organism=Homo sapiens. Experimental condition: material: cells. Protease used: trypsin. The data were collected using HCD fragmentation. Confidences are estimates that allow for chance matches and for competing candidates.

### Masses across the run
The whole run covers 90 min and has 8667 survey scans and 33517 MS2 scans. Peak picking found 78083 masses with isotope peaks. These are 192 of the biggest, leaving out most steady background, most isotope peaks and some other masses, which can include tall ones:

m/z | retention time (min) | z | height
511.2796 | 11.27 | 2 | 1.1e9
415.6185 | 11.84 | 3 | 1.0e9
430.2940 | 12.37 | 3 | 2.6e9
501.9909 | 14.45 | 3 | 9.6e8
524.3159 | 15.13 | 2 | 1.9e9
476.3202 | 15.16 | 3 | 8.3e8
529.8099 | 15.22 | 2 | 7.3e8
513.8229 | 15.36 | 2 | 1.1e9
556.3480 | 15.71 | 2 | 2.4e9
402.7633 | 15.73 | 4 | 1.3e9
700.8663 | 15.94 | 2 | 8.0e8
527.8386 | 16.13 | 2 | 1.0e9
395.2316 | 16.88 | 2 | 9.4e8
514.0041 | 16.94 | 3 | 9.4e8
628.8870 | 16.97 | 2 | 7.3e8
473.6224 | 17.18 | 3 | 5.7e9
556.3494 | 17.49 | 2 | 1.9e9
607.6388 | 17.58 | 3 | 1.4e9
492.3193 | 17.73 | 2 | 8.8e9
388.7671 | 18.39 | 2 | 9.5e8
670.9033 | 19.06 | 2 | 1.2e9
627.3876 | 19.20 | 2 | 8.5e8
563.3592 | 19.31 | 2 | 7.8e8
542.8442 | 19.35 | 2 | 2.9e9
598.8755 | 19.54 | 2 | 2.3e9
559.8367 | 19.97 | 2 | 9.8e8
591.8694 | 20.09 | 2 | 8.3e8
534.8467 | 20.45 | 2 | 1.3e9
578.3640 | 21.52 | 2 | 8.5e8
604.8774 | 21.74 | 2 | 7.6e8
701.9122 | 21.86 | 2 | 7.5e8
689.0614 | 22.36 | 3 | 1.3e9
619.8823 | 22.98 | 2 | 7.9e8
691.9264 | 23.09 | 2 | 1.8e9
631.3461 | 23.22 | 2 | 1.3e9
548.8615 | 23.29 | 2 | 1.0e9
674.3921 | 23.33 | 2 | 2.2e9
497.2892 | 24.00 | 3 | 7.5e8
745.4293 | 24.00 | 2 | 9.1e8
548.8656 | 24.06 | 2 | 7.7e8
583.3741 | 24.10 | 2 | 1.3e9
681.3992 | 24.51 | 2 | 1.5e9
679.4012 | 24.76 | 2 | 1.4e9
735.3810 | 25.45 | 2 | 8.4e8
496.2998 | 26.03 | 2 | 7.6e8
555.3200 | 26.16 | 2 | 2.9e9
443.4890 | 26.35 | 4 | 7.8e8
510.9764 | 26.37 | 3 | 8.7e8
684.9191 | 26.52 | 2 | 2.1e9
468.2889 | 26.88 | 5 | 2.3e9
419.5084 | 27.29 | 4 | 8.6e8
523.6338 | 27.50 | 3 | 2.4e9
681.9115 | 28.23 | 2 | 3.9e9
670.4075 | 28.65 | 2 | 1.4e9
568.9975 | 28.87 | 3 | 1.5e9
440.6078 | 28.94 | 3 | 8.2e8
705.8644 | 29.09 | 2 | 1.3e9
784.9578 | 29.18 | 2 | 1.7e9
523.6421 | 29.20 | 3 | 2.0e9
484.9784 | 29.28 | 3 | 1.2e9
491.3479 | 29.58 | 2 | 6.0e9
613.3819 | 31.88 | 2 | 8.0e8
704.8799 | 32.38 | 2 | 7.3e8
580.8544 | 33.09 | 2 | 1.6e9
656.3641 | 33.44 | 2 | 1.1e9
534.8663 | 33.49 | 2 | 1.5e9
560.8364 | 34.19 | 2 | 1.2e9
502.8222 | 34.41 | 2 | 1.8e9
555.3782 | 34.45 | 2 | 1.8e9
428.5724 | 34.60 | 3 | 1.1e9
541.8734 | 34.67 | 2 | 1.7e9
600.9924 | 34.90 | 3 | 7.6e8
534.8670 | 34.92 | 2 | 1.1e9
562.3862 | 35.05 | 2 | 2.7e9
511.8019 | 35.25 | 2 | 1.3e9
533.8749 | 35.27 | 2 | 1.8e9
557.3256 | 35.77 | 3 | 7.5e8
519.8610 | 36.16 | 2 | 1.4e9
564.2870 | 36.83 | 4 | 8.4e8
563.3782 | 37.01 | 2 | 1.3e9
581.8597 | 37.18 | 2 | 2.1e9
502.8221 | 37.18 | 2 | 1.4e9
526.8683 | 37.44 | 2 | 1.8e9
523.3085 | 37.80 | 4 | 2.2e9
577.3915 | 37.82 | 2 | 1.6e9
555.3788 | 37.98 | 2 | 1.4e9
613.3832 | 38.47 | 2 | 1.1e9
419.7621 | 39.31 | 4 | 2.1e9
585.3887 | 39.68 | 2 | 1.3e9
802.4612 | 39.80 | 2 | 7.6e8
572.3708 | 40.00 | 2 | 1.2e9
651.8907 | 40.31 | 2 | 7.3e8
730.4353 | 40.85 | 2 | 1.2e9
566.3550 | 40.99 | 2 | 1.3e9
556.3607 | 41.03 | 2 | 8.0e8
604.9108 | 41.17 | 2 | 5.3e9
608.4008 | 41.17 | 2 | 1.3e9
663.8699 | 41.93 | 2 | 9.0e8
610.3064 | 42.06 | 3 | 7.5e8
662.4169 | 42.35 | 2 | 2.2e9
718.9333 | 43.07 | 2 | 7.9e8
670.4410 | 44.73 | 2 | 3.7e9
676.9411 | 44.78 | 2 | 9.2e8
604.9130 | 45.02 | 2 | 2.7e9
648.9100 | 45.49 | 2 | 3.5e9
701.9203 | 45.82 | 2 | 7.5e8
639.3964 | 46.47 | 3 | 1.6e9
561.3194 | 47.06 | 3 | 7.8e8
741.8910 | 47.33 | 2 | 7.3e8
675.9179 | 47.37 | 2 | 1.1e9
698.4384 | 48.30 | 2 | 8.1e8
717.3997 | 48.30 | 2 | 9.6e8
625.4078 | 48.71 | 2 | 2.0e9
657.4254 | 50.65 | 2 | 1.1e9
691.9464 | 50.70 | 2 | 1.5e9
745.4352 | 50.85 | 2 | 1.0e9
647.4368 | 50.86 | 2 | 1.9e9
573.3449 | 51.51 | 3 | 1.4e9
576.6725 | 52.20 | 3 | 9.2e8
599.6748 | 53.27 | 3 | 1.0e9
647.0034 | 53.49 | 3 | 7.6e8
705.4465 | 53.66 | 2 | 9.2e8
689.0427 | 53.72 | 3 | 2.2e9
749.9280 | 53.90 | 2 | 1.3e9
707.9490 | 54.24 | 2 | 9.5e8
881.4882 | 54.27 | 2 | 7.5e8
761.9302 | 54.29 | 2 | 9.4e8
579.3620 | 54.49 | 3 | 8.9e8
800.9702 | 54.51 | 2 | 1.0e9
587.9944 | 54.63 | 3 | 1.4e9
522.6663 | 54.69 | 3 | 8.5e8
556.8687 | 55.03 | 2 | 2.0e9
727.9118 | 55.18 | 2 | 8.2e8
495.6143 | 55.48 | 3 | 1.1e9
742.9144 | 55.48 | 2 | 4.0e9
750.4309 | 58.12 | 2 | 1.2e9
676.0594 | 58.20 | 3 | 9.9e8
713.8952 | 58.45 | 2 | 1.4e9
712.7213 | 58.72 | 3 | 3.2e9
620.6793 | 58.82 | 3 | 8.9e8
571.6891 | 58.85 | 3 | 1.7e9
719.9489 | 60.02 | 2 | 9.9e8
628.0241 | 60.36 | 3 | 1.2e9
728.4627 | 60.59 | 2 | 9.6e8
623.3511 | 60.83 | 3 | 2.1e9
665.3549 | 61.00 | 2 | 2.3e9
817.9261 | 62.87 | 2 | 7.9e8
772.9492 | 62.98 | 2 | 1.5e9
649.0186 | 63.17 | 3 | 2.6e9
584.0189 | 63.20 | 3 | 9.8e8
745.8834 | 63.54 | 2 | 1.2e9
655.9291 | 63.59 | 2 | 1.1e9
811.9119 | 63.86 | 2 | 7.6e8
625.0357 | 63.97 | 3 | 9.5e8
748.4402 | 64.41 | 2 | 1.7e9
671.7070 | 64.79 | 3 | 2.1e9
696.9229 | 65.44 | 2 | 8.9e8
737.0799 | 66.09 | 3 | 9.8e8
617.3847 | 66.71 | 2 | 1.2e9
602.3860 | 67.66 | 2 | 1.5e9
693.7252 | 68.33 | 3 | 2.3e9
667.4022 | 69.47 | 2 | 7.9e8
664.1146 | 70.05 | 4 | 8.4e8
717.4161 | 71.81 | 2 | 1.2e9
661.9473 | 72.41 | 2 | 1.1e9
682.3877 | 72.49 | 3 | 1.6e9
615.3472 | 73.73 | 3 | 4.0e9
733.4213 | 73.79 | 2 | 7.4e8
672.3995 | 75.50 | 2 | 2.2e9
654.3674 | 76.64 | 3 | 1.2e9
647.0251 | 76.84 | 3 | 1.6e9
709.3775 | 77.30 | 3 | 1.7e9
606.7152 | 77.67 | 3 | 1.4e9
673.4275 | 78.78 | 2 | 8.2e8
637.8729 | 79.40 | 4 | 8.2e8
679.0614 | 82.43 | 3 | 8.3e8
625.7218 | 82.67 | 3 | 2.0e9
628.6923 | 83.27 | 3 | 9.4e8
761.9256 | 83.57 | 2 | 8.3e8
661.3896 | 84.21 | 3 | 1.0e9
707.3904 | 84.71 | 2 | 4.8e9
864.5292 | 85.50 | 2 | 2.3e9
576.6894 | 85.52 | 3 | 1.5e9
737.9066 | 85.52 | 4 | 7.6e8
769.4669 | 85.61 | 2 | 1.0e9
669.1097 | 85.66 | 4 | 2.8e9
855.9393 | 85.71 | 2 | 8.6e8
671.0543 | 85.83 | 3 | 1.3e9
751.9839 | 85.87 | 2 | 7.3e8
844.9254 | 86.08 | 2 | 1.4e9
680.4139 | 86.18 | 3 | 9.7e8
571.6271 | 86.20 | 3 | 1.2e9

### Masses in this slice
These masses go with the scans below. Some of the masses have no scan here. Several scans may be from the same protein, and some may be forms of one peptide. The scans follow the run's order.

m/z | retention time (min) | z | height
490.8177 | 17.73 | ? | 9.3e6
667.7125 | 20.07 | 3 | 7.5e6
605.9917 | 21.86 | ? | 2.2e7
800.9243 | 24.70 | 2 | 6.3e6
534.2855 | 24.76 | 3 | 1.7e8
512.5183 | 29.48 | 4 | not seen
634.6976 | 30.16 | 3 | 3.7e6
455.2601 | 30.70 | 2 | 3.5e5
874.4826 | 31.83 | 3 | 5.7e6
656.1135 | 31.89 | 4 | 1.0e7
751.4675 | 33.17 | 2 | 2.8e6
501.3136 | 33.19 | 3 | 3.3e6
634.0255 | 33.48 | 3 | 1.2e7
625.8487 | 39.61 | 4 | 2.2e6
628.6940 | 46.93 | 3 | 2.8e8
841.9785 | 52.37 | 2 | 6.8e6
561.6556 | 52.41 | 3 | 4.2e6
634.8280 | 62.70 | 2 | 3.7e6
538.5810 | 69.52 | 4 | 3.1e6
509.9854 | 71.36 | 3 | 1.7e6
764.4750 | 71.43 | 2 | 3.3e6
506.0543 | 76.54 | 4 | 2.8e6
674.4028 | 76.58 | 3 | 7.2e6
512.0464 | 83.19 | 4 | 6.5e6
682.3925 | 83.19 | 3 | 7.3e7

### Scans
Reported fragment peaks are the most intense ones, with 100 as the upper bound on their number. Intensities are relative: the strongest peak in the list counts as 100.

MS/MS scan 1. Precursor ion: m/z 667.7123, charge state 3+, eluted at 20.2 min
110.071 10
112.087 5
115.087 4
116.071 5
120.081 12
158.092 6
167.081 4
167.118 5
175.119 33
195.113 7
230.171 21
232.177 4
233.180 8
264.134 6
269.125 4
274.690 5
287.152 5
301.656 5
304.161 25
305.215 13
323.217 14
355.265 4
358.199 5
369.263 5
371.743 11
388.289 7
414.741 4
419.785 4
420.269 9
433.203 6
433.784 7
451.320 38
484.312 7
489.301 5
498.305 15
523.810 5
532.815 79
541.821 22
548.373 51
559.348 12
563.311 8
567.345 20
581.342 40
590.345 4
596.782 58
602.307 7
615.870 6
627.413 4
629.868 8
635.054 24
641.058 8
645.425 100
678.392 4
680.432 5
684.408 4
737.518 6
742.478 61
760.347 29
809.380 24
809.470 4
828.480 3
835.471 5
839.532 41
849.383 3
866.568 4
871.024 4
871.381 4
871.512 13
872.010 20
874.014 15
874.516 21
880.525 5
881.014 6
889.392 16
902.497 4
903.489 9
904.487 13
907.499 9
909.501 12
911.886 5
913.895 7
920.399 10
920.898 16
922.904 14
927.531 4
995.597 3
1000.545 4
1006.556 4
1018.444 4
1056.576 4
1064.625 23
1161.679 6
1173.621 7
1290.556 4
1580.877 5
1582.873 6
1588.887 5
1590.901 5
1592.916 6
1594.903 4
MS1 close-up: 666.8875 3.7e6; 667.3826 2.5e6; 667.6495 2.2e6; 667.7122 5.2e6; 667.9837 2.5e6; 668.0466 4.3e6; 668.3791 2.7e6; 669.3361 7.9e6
Labelled peaks: -
Candidate: unknown

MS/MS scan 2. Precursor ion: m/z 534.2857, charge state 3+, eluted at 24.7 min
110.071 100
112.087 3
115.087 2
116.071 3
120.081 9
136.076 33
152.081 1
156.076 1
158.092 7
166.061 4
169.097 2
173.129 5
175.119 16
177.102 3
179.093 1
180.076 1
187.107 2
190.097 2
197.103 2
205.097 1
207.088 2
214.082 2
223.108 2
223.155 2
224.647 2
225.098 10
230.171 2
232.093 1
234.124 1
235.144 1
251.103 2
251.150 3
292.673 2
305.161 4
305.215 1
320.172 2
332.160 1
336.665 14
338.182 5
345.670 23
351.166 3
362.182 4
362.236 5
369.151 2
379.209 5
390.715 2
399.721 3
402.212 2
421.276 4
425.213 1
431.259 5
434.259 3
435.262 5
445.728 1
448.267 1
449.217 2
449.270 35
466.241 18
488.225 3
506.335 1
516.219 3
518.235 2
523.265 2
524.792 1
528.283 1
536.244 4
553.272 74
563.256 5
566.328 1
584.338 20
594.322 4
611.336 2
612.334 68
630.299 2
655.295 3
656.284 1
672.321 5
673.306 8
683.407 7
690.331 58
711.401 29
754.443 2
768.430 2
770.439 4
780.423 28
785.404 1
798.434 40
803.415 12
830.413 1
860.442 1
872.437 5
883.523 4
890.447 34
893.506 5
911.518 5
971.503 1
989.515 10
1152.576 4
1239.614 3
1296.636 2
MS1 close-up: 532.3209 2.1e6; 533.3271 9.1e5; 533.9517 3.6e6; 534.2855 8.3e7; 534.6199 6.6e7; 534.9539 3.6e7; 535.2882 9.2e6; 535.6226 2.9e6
Labelled peaks:
m/z 175.119: y1
m/z 379.209: y3
m/z 466.241: y4
m/z 553.272: y5
m/z 690.331: y6
m/z 345.670: y6^2+
m/z 803.415: y7
m/z 402.212: y7^2+
m/z 890.447: y8
m/z 445.728: y8^2+
m/z 989.515: y9
m/z 1152.576: y10
m/z 1239.614: y11
m/z 362.236: b1
m/z 449.270: b2
m/z 612.334: b3
m/z 711.401: b4
m/z 798.434: b5
m/z 911.518: b6
m/z 524.792: b7^2+
m/z 158.092: y1-17
m/z 305.161: y2-17
m/z 362.182: y3-17
m/z 449.217: y4-17
m/z 536.244: y5-17
m/z 672.321: y6-18
m/z 673.306: y6-17
m/z 336.665: y6-18^2+
m/z 785.404: y7-18
m/z 872.437: y8-18
m/z 971.503: y9-18
m/z 431.259: b2-18
m/z 594.322: b3-18
m/z 780.423: b5-18
m/z 893.506: b6-18
m/z 421.276: a2
m/z 584.338: a3
m/z 683.407: a4
m/z 770.439: a5
m/z 883.523: a6
m/z 528.283: precursor-18^3+
m/z 169.097: VS-18 internal
m/z 177.102: GF-28 internal
m/z 187.107: VS internal
m/z 197.103: HS-28 internal
m/z 205.097: GF internal
m/z 207.088: HS-18 internal
m/z 214.082: SSG-18 internal
m/z 223.108: SY-28 internal
m/z 223.155: IH-28 internal
m/z 225.098: HS internal
m/z 232.093: SSG internal
m/z 251.103: SY internal
m/z 251.150: IH internal
m/z 320.172: SIH-18 internal
m/z 338.182: SIH internal
m/z 369.151: HSSG internal
m/z 425.213: SIHS internal
m/z 110.071: immonium H
m/z 112.087: immonium R-17
m/z 120.081: immonium F
m/z 136.076: immonium Y
m/z 305.215: cleaved tag
Candidate: (tmtpro)-GSYVSIHSSGFR (prob. 99%)
From: ATP-dependent RNA helicase DDX39A (DDX39A, O00148) (or a close relative)

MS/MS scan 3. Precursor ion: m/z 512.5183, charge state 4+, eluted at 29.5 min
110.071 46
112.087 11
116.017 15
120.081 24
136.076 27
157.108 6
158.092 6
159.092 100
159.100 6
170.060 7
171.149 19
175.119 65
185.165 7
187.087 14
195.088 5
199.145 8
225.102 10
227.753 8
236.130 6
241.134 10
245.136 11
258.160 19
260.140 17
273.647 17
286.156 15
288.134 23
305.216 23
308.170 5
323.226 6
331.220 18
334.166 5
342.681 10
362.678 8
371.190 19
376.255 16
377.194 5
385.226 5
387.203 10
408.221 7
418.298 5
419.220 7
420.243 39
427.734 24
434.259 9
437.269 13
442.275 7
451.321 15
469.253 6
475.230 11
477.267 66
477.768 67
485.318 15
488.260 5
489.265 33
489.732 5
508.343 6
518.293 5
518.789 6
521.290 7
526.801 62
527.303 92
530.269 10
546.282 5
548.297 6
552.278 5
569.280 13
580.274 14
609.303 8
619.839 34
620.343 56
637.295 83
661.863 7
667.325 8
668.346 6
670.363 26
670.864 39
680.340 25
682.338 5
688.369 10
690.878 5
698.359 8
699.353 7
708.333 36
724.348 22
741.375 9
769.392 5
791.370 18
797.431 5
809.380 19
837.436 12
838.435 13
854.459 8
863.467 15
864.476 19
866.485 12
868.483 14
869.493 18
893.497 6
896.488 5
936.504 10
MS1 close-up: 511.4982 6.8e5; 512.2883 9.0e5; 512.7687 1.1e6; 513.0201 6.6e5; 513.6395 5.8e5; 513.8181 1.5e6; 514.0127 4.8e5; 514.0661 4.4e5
Labelled peaks:
m/z 175.119: y1
m/z 331.220: y2
m/z 342.681: y5^2+
m/z 741.375: y6
m/z 371.190: y6^2+
m/z 854.459: y7
m/z 427.734: y7^2+
m/z 477.267: y8^2+
m/z 526.801: y9^2+
m/z 619.839: y10^2+
m/z 670.363: y11^2+
m/z 420.243: b1
m/z 580.274: b2
m/z 637.295: b3
m/z 708.333: b4
m/z 809.380: b5
m/z 157.108: y1-18
m/z 158.092: y1-17
m/z 530.269: y4-17
m/z 667.325: y5-17
m/z 334.166: y5-17^2+
m/z 724.348: y6-17
m/z 362.678: y6-17^2+
m/z 837.436: y7-17
m/z 419.220: y7-17^2+
m/z 936.504: y8-17
m/z 518.293: y9-17^2+
m/z 791.370: b5-18
m/z 552.278: a2
m/z 609.303: a3
m/z 680.340: a4
m/z 171.149: VV-28 internal
m/z 195.088: GH internal
m/z 199.145: VV internal
m/z 258.160: WV-28 internal
m/z 260.140: TW-28 internal
m/z 286.156: WV internal
m/z 288.134: TW internal
m/z 308.170: LGH internal
m/z 385.226: WVV internal
m/z 387.203: TWV internal
m/z 110.071: immonium H
m/z 112.087: immonium R-17
m/z 159.092: immonium W
m/z 305.216: cleaved tag
m/z 477.768: y8^2+ isotope
m/z 670.864: y11^2+ isotope
Candidate: (tmtpro)-DC(cam)GATWVVLGHSERR (prob. 99%)
From: Triosephosphate isomerase (TPI1, P60174)

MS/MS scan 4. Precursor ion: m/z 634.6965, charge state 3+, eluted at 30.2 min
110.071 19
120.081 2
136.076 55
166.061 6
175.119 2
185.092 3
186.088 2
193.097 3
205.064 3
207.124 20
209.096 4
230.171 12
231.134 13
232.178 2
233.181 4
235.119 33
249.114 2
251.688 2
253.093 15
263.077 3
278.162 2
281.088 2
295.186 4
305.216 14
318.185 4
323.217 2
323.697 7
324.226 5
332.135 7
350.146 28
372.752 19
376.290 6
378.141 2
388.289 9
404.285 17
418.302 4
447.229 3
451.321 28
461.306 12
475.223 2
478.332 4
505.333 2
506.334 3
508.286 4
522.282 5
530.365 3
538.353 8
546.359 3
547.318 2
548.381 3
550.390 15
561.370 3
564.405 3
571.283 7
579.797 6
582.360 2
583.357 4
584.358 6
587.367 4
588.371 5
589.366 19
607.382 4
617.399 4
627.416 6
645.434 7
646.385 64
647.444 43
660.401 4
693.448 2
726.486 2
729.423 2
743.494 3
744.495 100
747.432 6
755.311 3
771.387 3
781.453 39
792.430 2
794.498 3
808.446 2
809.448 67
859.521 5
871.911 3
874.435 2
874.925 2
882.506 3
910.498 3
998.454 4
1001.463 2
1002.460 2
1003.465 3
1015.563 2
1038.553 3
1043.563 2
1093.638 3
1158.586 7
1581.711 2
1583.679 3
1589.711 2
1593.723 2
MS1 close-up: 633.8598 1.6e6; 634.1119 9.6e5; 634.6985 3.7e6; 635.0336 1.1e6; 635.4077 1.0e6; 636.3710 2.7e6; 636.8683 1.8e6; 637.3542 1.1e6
Labelled peaks:
m/z 550.390: y2
m/z 647.444: y3
m/z 324.226: y3^2+
m/z 744.495: y4
m/z 372.752: y4^2+
m/z 859.521: y5
m/z 1093.638: y7
m/z 547.318: y7^2+
m/z 404.285: b1
m/z 461.306: b2
m/z 589.366: b3
m/z 646.385: b4
m/z 809.448: b5
m/z 1043.563: b7
m/z 522.282: b7^2+
m/z 1158.586: b8
m/z 579.797: b8^2+
m/z 726.486: y4-18
m/z 792.430: b5-17
m/z 571.283: b8-17^2+
m/z 376.290: a1
m/z 561.370: a3
m/z 781.453: a5
m/z 1015.563: a7
m/z 186.088: GQ internal
m/z 207.124: PH-28 internal
m/z 235.119: PH internal
m/z 253.093: HD internal
m/z 350.146: PHD internal
m/z 530.365: PK(tmtpro) internal
m/z 627.416: PPK(tmtpro) internal
m/z 110.071: immonium H
m/z 136.076: immonium Y
m/z 305.216: cleaved tag
Candidate: (tmtpro)-VGQGYPHDPPK(tmtpro)V (prob. 99%)
From: NEDD8-conjugating enzyme Ubc12 (UBE2M, P61081)

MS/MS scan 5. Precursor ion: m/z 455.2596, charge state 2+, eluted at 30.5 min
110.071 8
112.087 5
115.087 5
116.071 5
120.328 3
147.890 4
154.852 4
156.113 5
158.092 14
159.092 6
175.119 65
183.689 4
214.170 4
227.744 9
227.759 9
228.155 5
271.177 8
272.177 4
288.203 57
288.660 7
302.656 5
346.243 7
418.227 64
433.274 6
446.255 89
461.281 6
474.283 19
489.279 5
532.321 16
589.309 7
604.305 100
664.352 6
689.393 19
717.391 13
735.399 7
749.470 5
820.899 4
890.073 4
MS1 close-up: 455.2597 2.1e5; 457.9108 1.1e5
Labelled peaks: -
Candidate: unassigned

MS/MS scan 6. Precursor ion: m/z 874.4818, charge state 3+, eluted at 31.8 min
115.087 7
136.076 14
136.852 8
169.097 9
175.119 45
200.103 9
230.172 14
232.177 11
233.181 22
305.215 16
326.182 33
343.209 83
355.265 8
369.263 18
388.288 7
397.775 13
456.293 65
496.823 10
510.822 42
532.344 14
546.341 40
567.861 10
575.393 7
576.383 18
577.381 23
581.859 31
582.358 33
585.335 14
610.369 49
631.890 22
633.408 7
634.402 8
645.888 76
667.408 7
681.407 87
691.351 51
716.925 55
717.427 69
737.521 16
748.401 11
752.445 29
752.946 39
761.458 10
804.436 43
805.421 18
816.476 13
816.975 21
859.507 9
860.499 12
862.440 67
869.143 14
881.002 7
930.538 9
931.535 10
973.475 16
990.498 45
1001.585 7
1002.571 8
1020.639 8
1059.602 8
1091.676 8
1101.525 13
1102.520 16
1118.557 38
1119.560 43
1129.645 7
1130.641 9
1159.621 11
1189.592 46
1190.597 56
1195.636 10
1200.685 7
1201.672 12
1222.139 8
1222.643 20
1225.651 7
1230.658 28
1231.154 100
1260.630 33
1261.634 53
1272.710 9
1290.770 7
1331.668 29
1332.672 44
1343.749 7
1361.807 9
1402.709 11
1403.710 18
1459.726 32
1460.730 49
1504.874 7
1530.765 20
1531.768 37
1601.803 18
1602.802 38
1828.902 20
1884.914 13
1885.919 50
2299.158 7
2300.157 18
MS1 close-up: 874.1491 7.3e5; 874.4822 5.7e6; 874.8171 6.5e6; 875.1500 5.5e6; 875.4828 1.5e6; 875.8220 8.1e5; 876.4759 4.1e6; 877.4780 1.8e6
Labelled peaks:
m/z 175.119: y1
m/z 343.209: y3
m/z 456.293: y4
m/z 585.335: y5
m/z 748.401: y6
m/z 805.421: y7
m/z 862.440: y8
m/z 990.498: y9
m/z 1118.557: y10
m/z 1189.592: y11
m/z 1260.630: y12
m/z 1331.668: y13
m/z 1402.709: y14
m/z 1459.726: y15
m/z 1530.765: y16
m/z 1601.803: y17
m/z 1884.914: y20
m/z 737.521: b1
m/z 369.263: b1^2+
m/z 397.775: b2^2+
m/z 1020.639: b4
m/z 510.822: b4^2+
m/z 1091.676: b5
m/z 546.341: b5^2+
m/z 581.859: b6^2+
m/z 610.369: b7^2+
m/z 1290.770: b8
m/z 645.888: b8^2+
m/z 1361.807: b9
m/z 681.407: b9^2+
m/z 716.925: b10^2+
m/z 752.445: b11^2+
m/z 816.476: b12^2+
m/z 326.182: y3-17
m/z 973.475: y9-17
m/z 1101.525: y10-17
m/z 169.097: PA internal
m/z 200.103: AQ internal
m/z 136.076: immonium Y
m/z 305.215: cleaved tag
m/z 582.358: b6^2+ isotope
m/z 717.427: b10^2+ isotope
m/z 752.946: b11^2+ isotope
m/z 816.975: b12^2+ isotope
m/z 1102.520: y10-17 isotope
m/z 1119.560: y10 isotope
m/z 1190.597: y11 isotope
m/z 1332.672: y13 isotope
m/z 1403.710: y14 isotope
m/z 1460.730: y15 isotope
Candidate: (tmtpro)-K(tmtpro)GPEAAGAAAAQQGGYEIPAR (prob. 99%)
From: Kinesin light chain 3 (KLC3, Q6P597)

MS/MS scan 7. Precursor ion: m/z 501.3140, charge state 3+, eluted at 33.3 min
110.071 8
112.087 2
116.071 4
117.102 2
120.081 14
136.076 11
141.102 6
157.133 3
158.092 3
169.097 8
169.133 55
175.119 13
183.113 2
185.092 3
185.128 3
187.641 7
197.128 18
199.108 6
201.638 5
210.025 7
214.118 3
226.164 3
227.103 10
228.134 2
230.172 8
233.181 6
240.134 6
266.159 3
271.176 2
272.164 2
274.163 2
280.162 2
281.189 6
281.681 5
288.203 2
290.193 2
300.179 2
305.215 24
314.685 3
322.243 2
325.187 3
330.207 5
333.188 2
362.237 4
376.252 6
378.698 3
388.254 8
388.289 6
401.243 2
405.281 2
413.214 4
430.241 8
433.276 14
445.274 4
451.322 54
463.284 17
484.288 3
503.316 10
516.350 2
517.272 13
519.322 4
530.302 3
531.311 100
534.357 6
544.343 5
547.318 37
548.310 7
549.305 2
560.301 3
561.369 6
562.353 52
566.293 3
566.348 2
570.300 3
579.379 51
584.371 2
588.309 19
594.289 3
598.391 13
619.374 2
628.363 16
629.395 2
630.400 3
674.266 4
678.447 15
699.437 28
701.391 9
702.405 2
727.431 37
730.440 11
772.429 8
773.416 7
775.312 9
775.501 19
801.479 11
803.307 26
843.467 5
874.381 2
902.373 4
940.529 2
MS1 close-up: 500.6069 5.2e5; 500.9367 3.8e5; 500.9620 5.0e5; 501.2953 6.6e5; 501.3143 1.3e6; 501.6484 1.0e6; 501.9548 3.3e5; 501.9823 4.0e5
Labelled peaks:
m/z 451.322: y1
m/z 226.164: y1^2+
m/z 579.379: y2
m/z 290.193: y2^2+
m/z 678.447: y3
m/z 775.501: y4
m/z 388.254: y4^2+
m/z 531.311: b2
m/z 628.363: b3
m/z 727.431: b4
m/z 561.369: y2-18
m/z 562.353: y2-17
m/z 281.681: y2-17^2+
m/z 503.316: a2
m/z 699.437: a4
m/z 325.187: PVQ internal
m/z 305.215: cleaved tag
Candidate: (tmtpro)-PEPVPVQK(tmtpro) (prob. 99%)
From: PDZ and LIM domain protein 5 (PDLIM5, Q96HC4)

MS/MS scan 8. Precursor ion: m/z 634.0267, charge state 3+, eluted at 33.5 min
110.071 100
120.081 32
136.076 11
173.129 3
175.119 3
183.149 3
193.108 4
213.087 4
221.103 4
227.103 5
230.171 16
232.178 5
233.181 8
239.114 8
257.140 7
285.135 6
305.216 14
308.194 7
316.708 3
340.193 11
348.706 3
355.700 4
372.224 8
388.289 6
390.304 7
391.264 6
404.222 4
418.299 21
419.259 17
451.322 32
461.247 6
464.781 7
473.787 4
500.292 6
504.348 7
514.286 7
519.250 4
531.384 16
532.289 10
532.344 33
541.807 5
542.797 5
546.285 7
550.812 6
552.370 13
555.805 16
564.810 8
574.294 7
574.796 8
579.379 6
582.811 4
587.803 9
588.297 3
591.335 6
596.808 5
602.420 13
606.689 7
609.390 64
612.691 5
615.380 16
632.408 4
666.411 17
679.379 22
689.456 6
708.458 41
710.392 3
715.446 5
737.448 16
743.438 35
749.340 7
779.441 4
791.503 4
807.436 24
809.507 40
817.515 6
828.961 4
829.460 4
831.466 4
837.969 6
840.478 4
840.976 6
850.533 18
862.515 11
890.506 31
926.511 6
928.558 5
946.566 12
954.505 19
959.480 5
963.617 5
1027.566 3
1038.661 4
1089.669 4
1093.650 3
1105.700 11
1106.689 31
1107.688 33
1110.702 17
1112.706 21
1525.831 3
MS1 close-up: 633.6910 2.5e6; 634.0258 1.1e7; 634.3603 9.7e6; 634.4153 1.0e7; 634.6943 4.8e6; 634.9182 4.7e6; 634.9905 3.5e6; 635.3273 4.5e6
Labelled peaks:
m/z 451.322: y1
m/z 552.370: y2
m/z 609.390: y3
m/z 708.458: y4
m/z 809.507: y5
m/z 946.566: y6
m/z 473.787: y6^2+
m/z 419.259: b1
m/z 532.344: b2
m/z 679.379: b3
m/z 807.436: b4
m/z 954.505: b5
m/z 546.285: b6^2+
m/z 596.808: b7^2+
m/z 791.503: y5-18
m/z 928.558: y6-18
m/z 464.781: y6-18^2+
m/z 615.380: b3-64
m/z 743.438: b4-64
m/z 890.506: b5-64
m/z 1027.566: b6-64
m/z 587.803: b7-18^2+
m/z 588.297: b7-17^2+
m/z 391.264: a1
m/z 504.348: a2
m/z 779.441: a4
m/z 926.511: a5
m/z 612.691: precursor-64^3+
m/z 221.103: HT-18 internal
m/z 239.114: HT internal
m/z 257.140: FH-28 internal
m/z 285.135: FH internal
m/z 110.071: immonium H
m/z 120.081: immonium F
m/z 305.216: cleaved tag
Candidate: (tmtpro)-NLM(ox)QFHTVGTK(tmtpro) (prob. 99%)
From: ATP-dependent RNA helicase DHX30 (DHX30, Q7L2E3)

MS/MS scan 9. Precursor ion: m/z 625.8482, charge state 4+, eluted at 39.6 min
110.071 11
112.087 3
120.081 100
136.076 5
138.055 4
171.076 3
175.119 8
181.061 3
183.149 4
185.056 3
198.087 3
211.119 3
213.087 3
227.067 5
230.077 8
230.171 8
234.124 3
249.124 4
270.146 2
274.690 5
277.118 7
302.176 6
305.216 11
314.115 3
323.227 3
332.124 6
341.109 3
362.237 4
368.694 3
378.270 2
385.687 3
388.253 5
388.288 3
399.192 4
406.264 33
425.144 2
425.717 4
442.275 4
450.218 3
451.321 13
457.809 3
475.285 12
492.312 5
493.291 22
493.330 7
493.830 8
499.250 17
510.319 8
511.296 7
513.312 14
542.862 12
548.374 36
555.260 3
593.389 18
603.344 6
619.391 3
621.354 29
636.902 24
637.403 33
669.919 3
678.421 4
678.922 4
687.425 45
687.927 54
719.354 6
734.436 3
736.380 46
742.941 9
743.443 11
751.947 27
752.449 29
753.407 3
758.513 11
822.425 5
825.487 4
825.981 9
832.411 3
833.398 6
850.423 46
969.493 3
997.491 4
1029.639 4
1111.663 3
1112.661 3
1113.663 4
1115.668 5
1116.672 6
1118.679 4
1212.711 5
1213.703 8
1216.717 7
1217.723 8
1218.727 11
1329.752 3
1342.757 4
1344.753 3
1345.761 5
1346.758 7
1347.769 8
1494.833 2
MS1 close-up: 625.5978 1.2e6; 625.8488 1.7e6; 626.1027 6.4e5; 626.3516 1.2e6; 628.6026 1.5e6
Labelled peaks:
m/z 451.321: y1
m/z 548.374: y2
m/z 274.690: y2^2+
m/z 758.513: y4
m/z 457.809: y5^2+
m/z 493.330: y6^2+
m/z 542.862: y7^2+
m/z 593.389: y8^2+
m/z 636.902: y9^2+
m/z 687.425: y10^2+
m/z 751.947: y11^2+
m/z 825.487: y12^2+
m/z 406.264: b1
m/z 493.291: b2
m/z 621.354: b3
m/z 736.380: b4
m/z 850.423: b5
m/z 997.491: b6
m/z 678.421: y10-18^2+
m/z 742.941: y11-18^2+
m/z 475.285: b2-18
m/z 603.344: b3-18
m/z 719.354: b4-17
m/z 832.411: b5-18
m/z 833.398: b5-17
m/z 378.270: a1
m/z 822.425: a5
m/z 969.493: a6
m/z 230.077: DN internal
m/z 249.124: FE-28 internal
m/z 277.118: FE internal
m/z 112.087: immonium R-17
m/z 120.081: immonium F
m/z 305.216: cleaved tag
m/z 493.830: y6^2+ isotope
m/z 637.403: y9^2+ isotope
m/z 678.922: y10-18^2+ isotope
m/z 687.927: y10^2+ isotope
m/z 743.443: y11-18^2+ isotope
m/z 752.449: y11^2+ isotope
Candidate: (tmtpro)-TSQDNFETSTVARPIPK(tmtpro) isolated at M+1 (prob. 99%)
From: MORC family CW-type zinc finger protein 4 (MORC4, Q8TE76)

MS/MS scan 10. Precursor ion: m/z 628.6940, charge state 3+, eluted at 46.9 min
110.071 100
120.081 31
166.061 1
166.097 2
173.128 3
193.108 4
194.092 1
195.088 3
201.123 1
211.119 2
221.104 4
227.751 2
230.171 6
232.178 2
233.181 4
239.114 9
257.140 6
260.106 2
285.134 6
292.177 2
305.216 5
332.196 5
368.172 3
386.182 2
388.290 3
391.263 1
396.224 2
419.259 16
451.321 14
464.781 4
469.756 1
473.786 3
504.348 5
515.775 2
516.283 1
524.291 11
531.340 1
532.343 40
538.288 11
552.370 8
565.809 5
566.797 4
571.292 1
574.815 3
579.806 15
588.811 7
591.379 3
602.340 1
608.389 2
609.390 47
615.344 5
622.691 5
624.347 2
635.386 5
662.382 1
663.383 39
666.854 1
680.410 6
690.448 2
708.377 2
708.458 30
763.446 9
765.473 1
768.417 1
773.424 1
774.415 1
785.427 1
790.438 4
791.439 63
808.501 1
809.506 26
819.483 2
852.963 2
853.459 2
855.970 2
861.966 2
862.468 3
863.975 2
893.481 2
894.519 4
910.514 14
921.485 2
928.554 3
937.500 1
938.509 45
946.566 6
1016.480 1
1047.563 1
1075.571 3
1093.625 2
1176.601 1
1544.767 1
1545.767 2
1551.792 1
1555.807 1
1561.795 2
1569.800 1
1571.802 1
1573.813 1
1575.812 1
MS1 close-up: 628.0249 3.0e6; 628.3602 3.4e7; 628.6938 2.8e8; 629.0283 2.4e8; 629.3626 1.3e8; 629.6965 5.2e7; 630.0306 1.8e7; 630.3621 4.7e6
Compared with scan 8, the neutral mass is about 16.00 Da lighter. Recurring here: scan 8's b2, y1, y2, y3, y4, y5, y6 and y6^2+. Shifted by that mass, divided by the ion's charge: that scan's b3 to 663.383, b4 to 791.439, b5 to 938.509, b6^2+ to 538.288, b7^2+ to 588.811.
Labelled peaks:
m/z 451.321: y1
m/z 552.370: y2
m/z 609.390: y3
m/z 708.458: y4
m/z 809.506: y5
m/z 946.566: y6
m/z 473.786: y6^2+
m/z 1093.625: y7
m/z 419.259: b1
m/z 532.343: b2
m/z 663.383: b3
m/z 791.439: b4
m/z 938.509: b5
m/z 1075.571: b6
m/z 538.288: b6^2+
m/z 588.811: b7^2+
m/z 666.854: b9^2+
m/z 591.379: y3-18
m/z 690.448: y4-18
m/z 928.554: y6-18
m/z 464.781: y6-18^2+
m/z 602.340: y8-18^2+
m/z 773.424: b4-18
m/z 774.415: b4-17
m/z 921.485: b5-17
m/z 579.806: b7-18^2+
m/z 708.377: b10-18^2+
m/z 391.263: a1
m/z 504.348: a2
m/z 635.386: a3
m/z 763.446: a4
m/z 910.514: a5
m/z 622.691: precursor-18^3+
m/z 173.128: TV-28 internal
m/z 201.123: TV internal
m/z 211.119: HT-28 internal
m/z 221.104: HT-18 internal
m/z 239.114: HT internal
m/z 257.140: FH-28 internal
m/z 260.106: MQ internal
m/z 285.134: FH internal
m/z 368.172: FHT-18 internal
m/z 386.182: FHT internal
m/z 110.071: immonium H
m/z 120.081: immonium F
m/z 305.216: cleaved tag
Candidate: (tmtpro)-NLMQFHTVGTK(tmtpro) (prob. 99%)
From: ATP-dependent RNA helicase DHX30 (DHX30, Q7L2E3)

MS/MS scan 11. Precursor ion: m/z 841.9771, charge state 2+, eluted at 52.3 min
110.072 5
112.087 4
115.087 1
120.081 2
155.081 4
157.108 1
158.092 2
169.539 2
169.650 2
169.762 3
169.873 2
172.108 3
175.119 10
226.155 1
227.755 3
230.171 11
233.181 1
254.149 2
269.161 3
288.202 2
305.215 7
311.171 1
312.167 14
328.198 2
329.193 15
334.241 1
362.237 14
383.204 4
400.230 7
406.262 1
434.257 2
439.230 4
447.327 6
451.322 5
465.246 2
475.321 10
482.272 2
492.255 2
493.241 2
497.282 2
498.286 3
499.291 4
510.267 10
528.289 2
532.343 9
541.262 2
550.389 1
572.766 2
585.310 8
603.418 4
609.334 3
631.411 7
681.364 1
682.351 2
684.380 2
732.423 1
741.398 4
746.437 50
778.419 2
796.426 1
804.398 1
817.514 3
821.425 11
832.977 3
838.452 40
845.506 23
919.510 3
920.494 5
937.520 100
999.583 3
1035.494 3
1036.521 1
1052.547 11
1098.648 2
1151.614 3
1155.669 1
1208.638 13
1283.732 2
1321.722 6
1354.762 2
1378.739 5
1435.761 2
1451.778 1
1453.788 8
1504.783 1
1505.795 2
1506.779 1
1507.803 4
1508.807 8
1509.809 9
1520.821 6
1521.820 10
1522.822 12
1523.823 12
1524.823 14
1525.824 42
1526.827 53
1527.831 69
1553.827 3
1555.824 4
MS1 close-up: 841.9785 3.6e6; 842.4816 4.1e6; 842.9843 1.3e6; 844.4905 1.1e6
Labelled peaks:
m/z 175.119: y1
m/z 329.193: y3
m/z 400.230: y4
m/z 528.289: y5
m/z 585.310: y6
m/z 684.380: y7
m/z 741.398: y8
m/z 838.452: y9
m/z 937.520: y10
m/z 1052.547: y11
m/z 1151.614: y12
m/z 1208.638: y13
m/z 1321.722: y14
m/z 362.237: b1
m/z 475.321: b2
m/z 532.343: b3
m/z 631.411: b4
m/z 746.437: b5
m/z 845.506: b6
m/z 999.583: b8
m/z 1098.648: b9
m/z 1155.669: b10
m/z 1283.732: b11
m/z 1354.762: b12
m/z 157.108: y1-18
m/z 158.092: y1-17
m/z 312.167: y3-17
m/z 383.204: y4-17
m/z 821.425: y9-17
m/z 920.494: y10-17
m/z 334.241: a1
m/z 447.327: a2
m/z 603.418: a4
m/z 817.514: a6
m/z 832.977: precursor-18^2+
m/z 155.081: PG internal
m/z 254.149: VPG internal
m/z 311.171: PGVG internal
m/z 439.230: PGVGQ internal
m/z 510.267: PGVGQA internal
m/z 112.087: immonium R-17
m/z 305.215: cleaved tag
Candidate: (tmtpro)-GLGVDVPGVGQAPGR (prob. 99%)
From: 2-oxoglutarate and iron-dependent oxygenase JMJD4 (JMJD4, Q9H9V9)

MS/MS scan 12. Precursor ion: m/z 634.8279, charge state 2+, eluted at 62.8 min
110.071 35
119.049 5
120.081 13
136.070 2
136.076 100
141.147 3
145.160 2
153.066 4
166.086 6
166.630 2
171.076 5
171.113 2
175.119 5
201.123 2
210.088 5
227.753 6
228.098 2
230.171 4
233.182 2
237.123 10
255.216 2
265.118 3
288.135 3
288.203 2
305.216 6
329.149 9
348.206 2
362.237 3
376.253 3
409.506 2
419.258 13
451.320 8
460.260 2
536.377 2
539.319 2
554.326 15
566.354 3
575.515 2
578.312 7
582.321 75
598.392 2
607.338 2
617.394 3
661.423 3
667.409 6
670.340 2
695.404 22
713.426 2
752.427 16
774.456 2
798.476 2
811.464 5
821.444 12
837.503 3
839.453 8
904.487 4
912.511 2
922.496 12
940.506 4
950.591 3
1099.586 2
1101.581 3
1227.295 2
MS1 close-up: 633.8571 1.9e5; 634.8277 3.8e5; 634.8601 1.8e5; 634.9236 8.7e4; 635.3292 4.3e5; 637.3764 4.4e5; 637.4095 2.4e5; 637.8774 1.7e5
Labelled peaks:
m/z 166.086: y1
m/z 329.149: y2
m/z 362.237: b1
m/z 419.258: b2
m/z 582.321: b3
m/z 695.404: b4
m/z 752.427: b5
m/z 839.453: b6
m/z 940.506: b7
m/z 821.444: b6-18
m/z 922.496: b7-18
m/z 554.326: a3
m/z 667.409: a4
m/z 811.464: a6
m/z 912.511: a7
m/z 171.113: IG internal
m/z 237.123: TY-28 internal
m/z 265.118: TY internal
m/z 120.081: immonium F
m/z 136.076: immonium Y
m/z 305.216: cleaved tag
Candidate: (tmtpro)-GGYIGSTYF (prob. 99%)
From: NEDD8-conjugating enzyme Ubc12 (UBE2M, P61081)

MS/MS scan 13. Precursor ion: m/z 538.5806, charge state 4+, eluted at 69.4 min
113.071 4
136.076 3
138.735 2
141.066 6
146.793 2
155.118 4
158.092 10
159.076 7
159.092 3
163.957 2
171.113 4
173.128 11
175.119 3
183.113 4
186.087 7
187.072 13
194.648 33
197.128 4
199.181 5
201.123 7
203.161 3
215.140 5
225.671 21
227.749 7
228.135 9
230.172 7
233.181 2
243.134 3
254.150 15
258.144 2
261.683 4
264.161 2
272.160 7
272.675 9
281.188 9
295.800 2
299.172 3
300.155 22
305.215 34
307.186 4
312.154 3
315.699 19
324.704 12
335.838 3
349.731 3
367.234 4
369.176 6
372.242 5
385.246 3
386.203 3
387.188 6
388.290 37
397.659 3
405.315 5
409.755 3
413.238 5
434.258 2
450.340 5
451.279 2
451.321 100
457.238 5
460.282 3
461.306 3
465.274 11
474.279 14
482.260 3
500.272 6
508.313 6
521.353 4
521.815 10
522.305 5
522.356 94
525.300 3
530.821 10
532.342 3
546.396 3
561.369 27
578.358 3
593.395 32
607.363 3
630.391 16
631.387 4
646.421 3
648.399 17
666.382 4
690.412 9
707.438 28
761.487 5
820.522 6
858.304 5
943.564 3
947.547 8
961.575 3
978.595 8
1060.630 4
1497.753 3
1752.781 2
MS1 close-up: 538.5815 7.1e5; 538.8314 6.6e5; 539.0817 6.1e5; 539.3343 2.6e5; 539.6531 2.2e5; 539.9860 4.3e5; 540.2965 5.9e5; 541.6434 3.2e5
Labelled peaks:
m/z 451.321: y1
m/z 522.356: y2
m/z 261.683: y2^2+
m/z 593.395: y3
m/z 707.438: y4
m/z 820.522: y5
m/z 978.595: y7
m/z 561.369: b2
m/z 281.188: b2^2+
m/z 648.399: b3
m/z 324.704: b3^2+
m/z 761.487: b4
m/z 409.755: b5^2+
m/z 947.547: b6
m/z 474.279: b6^2+
m/z 1060.630: b7
m/z 530.821: b7^2+
m/z 690.412: y4-17
m/z 961.575: y7-17
m/z 272.675: b2-17^2+
m/z 630.391: b3-18
m/z 315.699: b3-18^2+
m/z 372.242: b4-18^2+
m/z 465.274: b6-18^2+
m/z 521.815: b7-18^2+
m/z 522.305: b7-17^2+
m/z 578.358: b8-18^2+
m/z 607.363: b9-17^2+
m/z 405.315: a1
m/z 141.066: GT-18 internal
m/z 158.092: NA-28 internal
m/z 159.076: GT internal
m/z 171.113: LG internal
m/z 173.128: SL-28 internal
m/z 183.113: SL-18 internal
m/z 186.087: NA internal
m/z 187.072: GE internal
m/z 197.128: TL-18 internal
m/z 201.123: SL internal
m/z 215.140: TL internal
m/z 228.135: LN internal
m/z 243.134: EL internal
m/z 254.150: IGT-18 internal
m/z 258.144: SLG internal
m/z 272.160: IGT internal
m/z 299.172: LNA internal
m/z 300.155: LGE internal
m/z 385.246: LIGT internal
m/z 386.203: QSLG internal
m/z 387.188: SLGE internal
m/z 413.238: LGEL internal
m/z 305.215: cleaved tag
Candidate: K(tmtpro)QSLGELIGTLNAAK(tmtpro) (prob. 95%)
From: Triosephosphate isomerase (TPI1, P60174)

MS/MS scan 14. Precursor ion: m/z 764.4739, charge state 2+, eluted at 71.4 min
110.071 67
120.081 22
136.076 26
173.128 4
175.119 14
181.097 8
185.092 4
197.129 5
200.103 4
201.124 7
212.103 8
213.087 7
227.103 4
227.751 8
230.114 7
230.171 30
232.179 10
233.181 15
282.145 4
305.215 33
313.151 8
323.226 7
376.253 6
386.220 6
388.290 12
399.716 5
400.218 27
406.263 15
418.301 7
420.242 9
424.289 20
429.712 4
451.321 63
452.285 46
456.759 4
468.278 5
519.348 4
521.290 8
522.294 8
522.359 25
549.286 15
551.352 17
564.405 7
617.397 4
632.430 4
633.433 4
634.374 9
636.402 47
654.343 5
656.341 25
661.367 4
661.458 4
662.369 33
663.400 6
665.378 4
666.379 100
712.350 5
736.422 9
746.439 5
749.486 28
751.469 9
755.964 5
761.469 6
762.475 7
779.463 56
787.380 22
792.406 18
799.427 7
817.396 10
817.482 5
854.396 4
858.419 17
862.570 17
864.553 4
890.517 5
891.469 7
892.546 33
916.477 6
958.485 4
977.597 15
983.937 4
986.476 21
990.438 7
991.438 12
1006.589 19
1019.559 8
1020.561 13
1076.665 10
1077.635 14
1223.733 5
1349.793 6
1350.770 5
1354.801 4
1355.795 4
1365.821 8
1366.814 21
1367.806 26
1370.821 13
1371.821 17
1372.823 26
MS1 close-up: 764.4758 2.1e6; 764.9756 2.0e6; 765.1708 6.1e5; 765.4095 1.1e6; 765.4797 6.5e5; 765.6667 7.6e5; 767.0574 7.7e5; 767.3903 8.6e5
Labelled peaks:
m/z 451.321: y1
m/z 522.359: y2
m/z 636.402: y3
m/z 749.486: y4
m/z 862.570: y5
m/z 977.597: y6
m/z 1076.665: y7
m/z 452.285: b1
m/z 551.352: b2
m/z 666.379: b3
m/z 779.463: b4
m/z 892.546: b5
m/z 1006.589: b6
m/z 1077.635: b7
m/z 424.289: a1
m/z 751.469: a4
m/z 864.553: a5
m/z 755.964: precursor-17^2+
m/z 120.081: immonium F
m/z 305.215: cleaved tag
Candidate: (tmtpro)-FVDIINAK(tmtpro) (prob. 99%)
From: Triosephosphate isomerase (TPI1, P60174)

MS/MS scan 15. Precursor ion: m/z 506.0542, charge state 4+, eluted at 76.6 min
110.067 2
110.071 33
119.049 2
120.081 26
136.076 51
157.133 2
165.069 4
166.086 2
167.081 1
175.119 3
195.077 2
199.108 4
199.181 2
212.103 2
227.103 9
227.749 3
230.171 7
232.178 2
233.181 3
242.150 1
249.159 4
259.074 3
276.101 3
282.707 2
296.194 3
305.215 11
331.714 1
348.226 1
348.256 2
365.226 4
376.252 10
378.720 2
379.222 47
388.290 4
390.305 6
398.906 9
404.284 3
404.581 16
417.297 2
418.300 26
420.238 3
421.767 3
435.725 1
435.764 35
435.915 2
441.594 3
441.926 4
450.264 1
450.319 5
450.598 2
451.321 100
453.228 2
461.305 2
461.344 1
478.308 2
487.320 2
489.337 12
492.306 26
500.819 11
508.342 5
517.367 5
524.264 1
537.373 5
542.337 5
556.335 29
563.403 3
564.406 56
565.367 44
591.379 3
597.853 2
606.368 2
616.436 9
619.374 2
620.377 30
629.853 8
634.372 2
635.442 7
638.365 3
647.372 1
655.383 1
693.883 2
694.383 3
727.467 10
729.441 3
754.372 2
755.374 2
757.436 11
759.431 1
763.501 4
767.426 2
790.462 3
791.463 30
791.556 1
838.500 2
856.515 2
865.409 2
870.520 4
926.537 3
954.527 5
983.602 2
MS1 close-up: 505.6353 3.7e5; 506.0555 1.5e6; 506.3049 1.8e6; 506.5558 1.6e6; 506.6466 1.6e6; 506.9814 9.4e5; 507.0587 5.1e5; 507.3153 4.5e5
Labelled peaks:
m/z 451.321: y1
m/z 564.406: y2
m/z 282.707: y2^2+
m/z 635.442: y3
m/z 763.501: y4
m/z 376.252: b1
m/z 489.337: b2
m/z 620.377: b3
m/z 757.436: b4
m/z 379.222: b4^2+
m/z 870.520: b5
m/z 435.764: b5^2+
m/z 983.602: b6
m/z 492.306: b6^2+
m/z 556.335: b7^2+
m/z 629.853: b8^2+
m/z 693.883: b9^2+
m/z 348.256: a1
m/z 461.344: a2
m/z 729.441: a4
m/z 242.150: LQ internal
m/z 276.101: QM(ox) internal
m/z 110.071: immonium H
m/z 305.215: cleaved tag
m/z 694.383: b9^2+ isotope
Candidate: (tmtpro)-AIMHLLQM(ox)QALK(tmtpro) (prob. 99%)
From: Focadhesin (FOCAD, Q5VW36)

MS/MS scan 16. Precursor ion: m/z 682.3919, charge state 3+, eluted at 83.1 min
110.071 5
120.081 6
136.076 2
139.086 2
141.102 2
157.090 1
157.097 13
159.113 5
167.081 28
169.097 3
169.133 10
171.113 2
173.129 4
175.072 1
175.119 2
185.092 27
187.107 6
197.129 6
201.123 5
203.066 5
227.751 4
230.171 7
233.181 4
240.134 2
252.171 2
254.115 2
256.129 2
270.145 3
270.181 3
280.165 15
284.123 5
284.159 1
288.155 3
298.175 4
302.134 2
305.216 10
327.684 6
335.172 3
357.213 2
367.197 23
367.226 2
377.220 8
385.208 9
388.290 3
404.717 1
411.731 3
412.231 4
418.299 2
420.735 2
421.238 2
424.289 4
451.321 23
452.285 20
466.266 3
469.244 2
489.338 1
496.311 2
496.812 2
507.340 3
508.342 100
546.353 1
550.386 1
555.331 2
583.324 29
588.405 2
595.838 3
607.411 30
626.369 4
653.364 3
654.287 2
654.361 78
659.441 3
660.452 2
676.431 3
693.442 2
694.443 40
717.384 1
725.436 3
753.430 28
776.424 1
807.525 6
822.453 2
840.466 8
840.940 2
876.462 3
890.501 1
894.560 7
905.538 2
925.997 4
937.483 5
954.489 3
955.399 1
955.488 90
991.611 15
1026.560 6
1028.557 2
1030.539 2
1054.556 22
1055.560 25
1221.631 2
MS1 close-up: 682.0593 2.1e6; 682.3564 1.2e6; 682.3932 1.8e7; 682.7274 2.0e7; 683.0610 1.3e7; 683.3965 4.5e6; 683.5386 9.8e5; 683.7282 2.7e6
Labelled peaks:
m/z 451.321: y1
m/z 508.342: y2
m/z 607.411: y3
m/z 694.443: y4
m/z 807.525: y5
m/z 894.560: y6
m/z 991.611: y7
m/z 496.311: y7^2+
m/z 452.285: b1
m/z 583.324: b2
m/z 654.361: b3
m/z 753.430: b4
m/z 840.466: b5
m/z 955.488: b6
m/z 1054.556: b7
m/z 676.431: y4-18
m/z 822.453: b5-18
m/z 937.483: b6-18
m/z 424.289: a1
m/z 555.331: a2
m/z 626.369: a3
m/z 725.436: a4
m/z 1026.560: a7
m/z 157.097: VG internal
m/z 159.113: VS-28 internal
m/z 167.081: PS-18 internal
m/z 169.097: VS-18 internal
m/z 169.133: VP-28 internal
m/z 171.113: AV internal
m/z 173.129: SL-28 internal
m/z 175.072: SD-28 internal
m/z 185.092: PS internal
m/z 187.107: VS internal
m/z 197.129: VP internal
m/z 201.123: SL internal
m/z 203.066: SD internal
m/z 270.145: SLS-18 internal
m/z 280.165: PSL-18 internal
m/z 284.123: VSD-18 internal
m/z 284.159: VPS internal
m/z 288.155: SLS internal
m/z 298.175: PSL internal
m/z 302.134: VSD internal
m/z 357.213: LSVG internal
m/z 385.208: PSLS internal
m/z 120.081: immonium F
m/z 305.216: cleaved tag
m/z 496.812: y7^2+ isotope
m/z 1055.560: b7 isotope
Candidate: (tmtpro)-FMAVSDVPSLSVGK(tmtpro) (prob. 99%)
From: Focadhesin (FOCAD, Q5VW36)

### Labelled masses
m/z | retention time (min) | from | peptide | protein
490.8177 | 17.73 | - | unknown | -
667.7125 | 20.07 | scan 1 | unknown | -
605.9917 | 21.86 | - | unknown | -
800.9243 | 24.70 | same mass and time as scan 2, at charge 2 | (tmtpro)-GSYVSIHSSGFR | DDX39A (or a close relative)
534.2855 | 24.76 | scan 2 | (tmtpro)-GSYVSIHSSGFR | DDX39A (or a close relative)
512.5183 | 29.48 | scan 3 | (tmtpro)-DC(cam)GATWVVLGHSERR | TPI1
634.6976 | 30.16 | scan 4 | (tmtpro)-VGQGYPHDPPK(tmtpro)V | UBE2M
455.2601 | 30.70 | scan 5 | unknown | -
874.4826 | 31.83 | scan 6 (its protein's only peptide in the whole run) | (tmtpro)-K(tmtpro)GPEAAGAAAAQQGGYEIPAR | KLC3 (rests on one peptide)
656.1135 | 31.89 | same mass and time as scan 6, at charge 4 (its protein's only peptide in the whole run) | (tmtpro)-K(tmtpro)GPEAAGAAAAQQGGYEIPAR | KLC3 (rests on one peptide)
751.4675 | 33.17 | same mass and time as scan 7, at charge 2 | (tmtpro)-PEPVPVQK(tmtpro) | PDLIM5
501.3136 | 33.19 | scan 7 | (tmtpro)-PEPVPVQK(tmtpro) | PDLIM5
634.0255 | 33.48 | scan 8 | (tmtpro)-NLM(ox)QFHTVGTK(tmtpro) | DHX30
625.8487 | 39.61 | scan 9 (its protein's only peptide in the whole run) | (tmtpro)-TSQDNFETSTVARPIPK(tmtpro) isolated at M+1 | MORC4 (rests on one peptide)
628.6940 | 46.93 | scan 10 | (tmtpro)-NLMQFHTVGTK(tmtpro) | DHX30
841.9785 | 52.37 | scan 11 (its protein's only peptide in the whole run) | (tmtpro)-GLGVDVPGVGQAPGR | JMJD4 (rests on one peptide)
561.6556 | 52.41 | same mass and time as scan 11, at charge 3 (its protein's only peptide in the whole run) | (tmtpro)-GLGVDVPGVGQAPGR | JMJD4 (rests on one peptide)
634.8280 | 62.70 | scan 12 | (tmtpro)-GGYIGSTYF | UBE2M
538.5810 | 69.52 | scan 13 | K(tmtpro)QSLGELIGTLNAAK(tmtpro) | TPI1
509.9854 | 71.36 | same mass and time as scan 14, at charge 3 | (tmtpro)-FVDIINAK(tmtpro) | TPI1
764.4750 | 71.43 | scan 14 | (tmtpro)-FVDIINAK(tmtpro) | TPI1
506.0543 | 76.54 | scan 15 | (tmtpro)-AIMHLLQM(ox)QALK(tmtpro) | FOCAD
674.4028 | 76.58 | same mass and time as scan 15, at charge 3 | (tmtpro)-AIMHLLQM(ox)QALK(tmtpro) | FOCAD
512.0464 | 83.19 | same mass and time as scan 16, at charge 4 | (tmtpro)-FMAVSDVPSLSVGK(tmtpro) | FOCAD
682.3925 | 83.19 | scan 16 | (tmtpro)-FMAVSDVPSLSVGK(tmtpro) | FOCAD

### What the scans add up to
- Scans 3, 13 and 14: 3 peptides of Triosephosphate isomerase (TPI1, P60174). These scans cover residues 19-33, 86-100 and 241-248 of its 249 residues.
- Scans 4 and 12: 2 peptides of NEDD8-conjugating enzyme Ubc12 (UBE2M, P61081). These scans cover residues 82-93 and 170-178 of its 183 residues.
- Scans 15 and 16: 2 peptides of Focadhesin (FOCAD, Q5VW36). These scans cover residues 104-115 and 564-577 of its 1801 residues.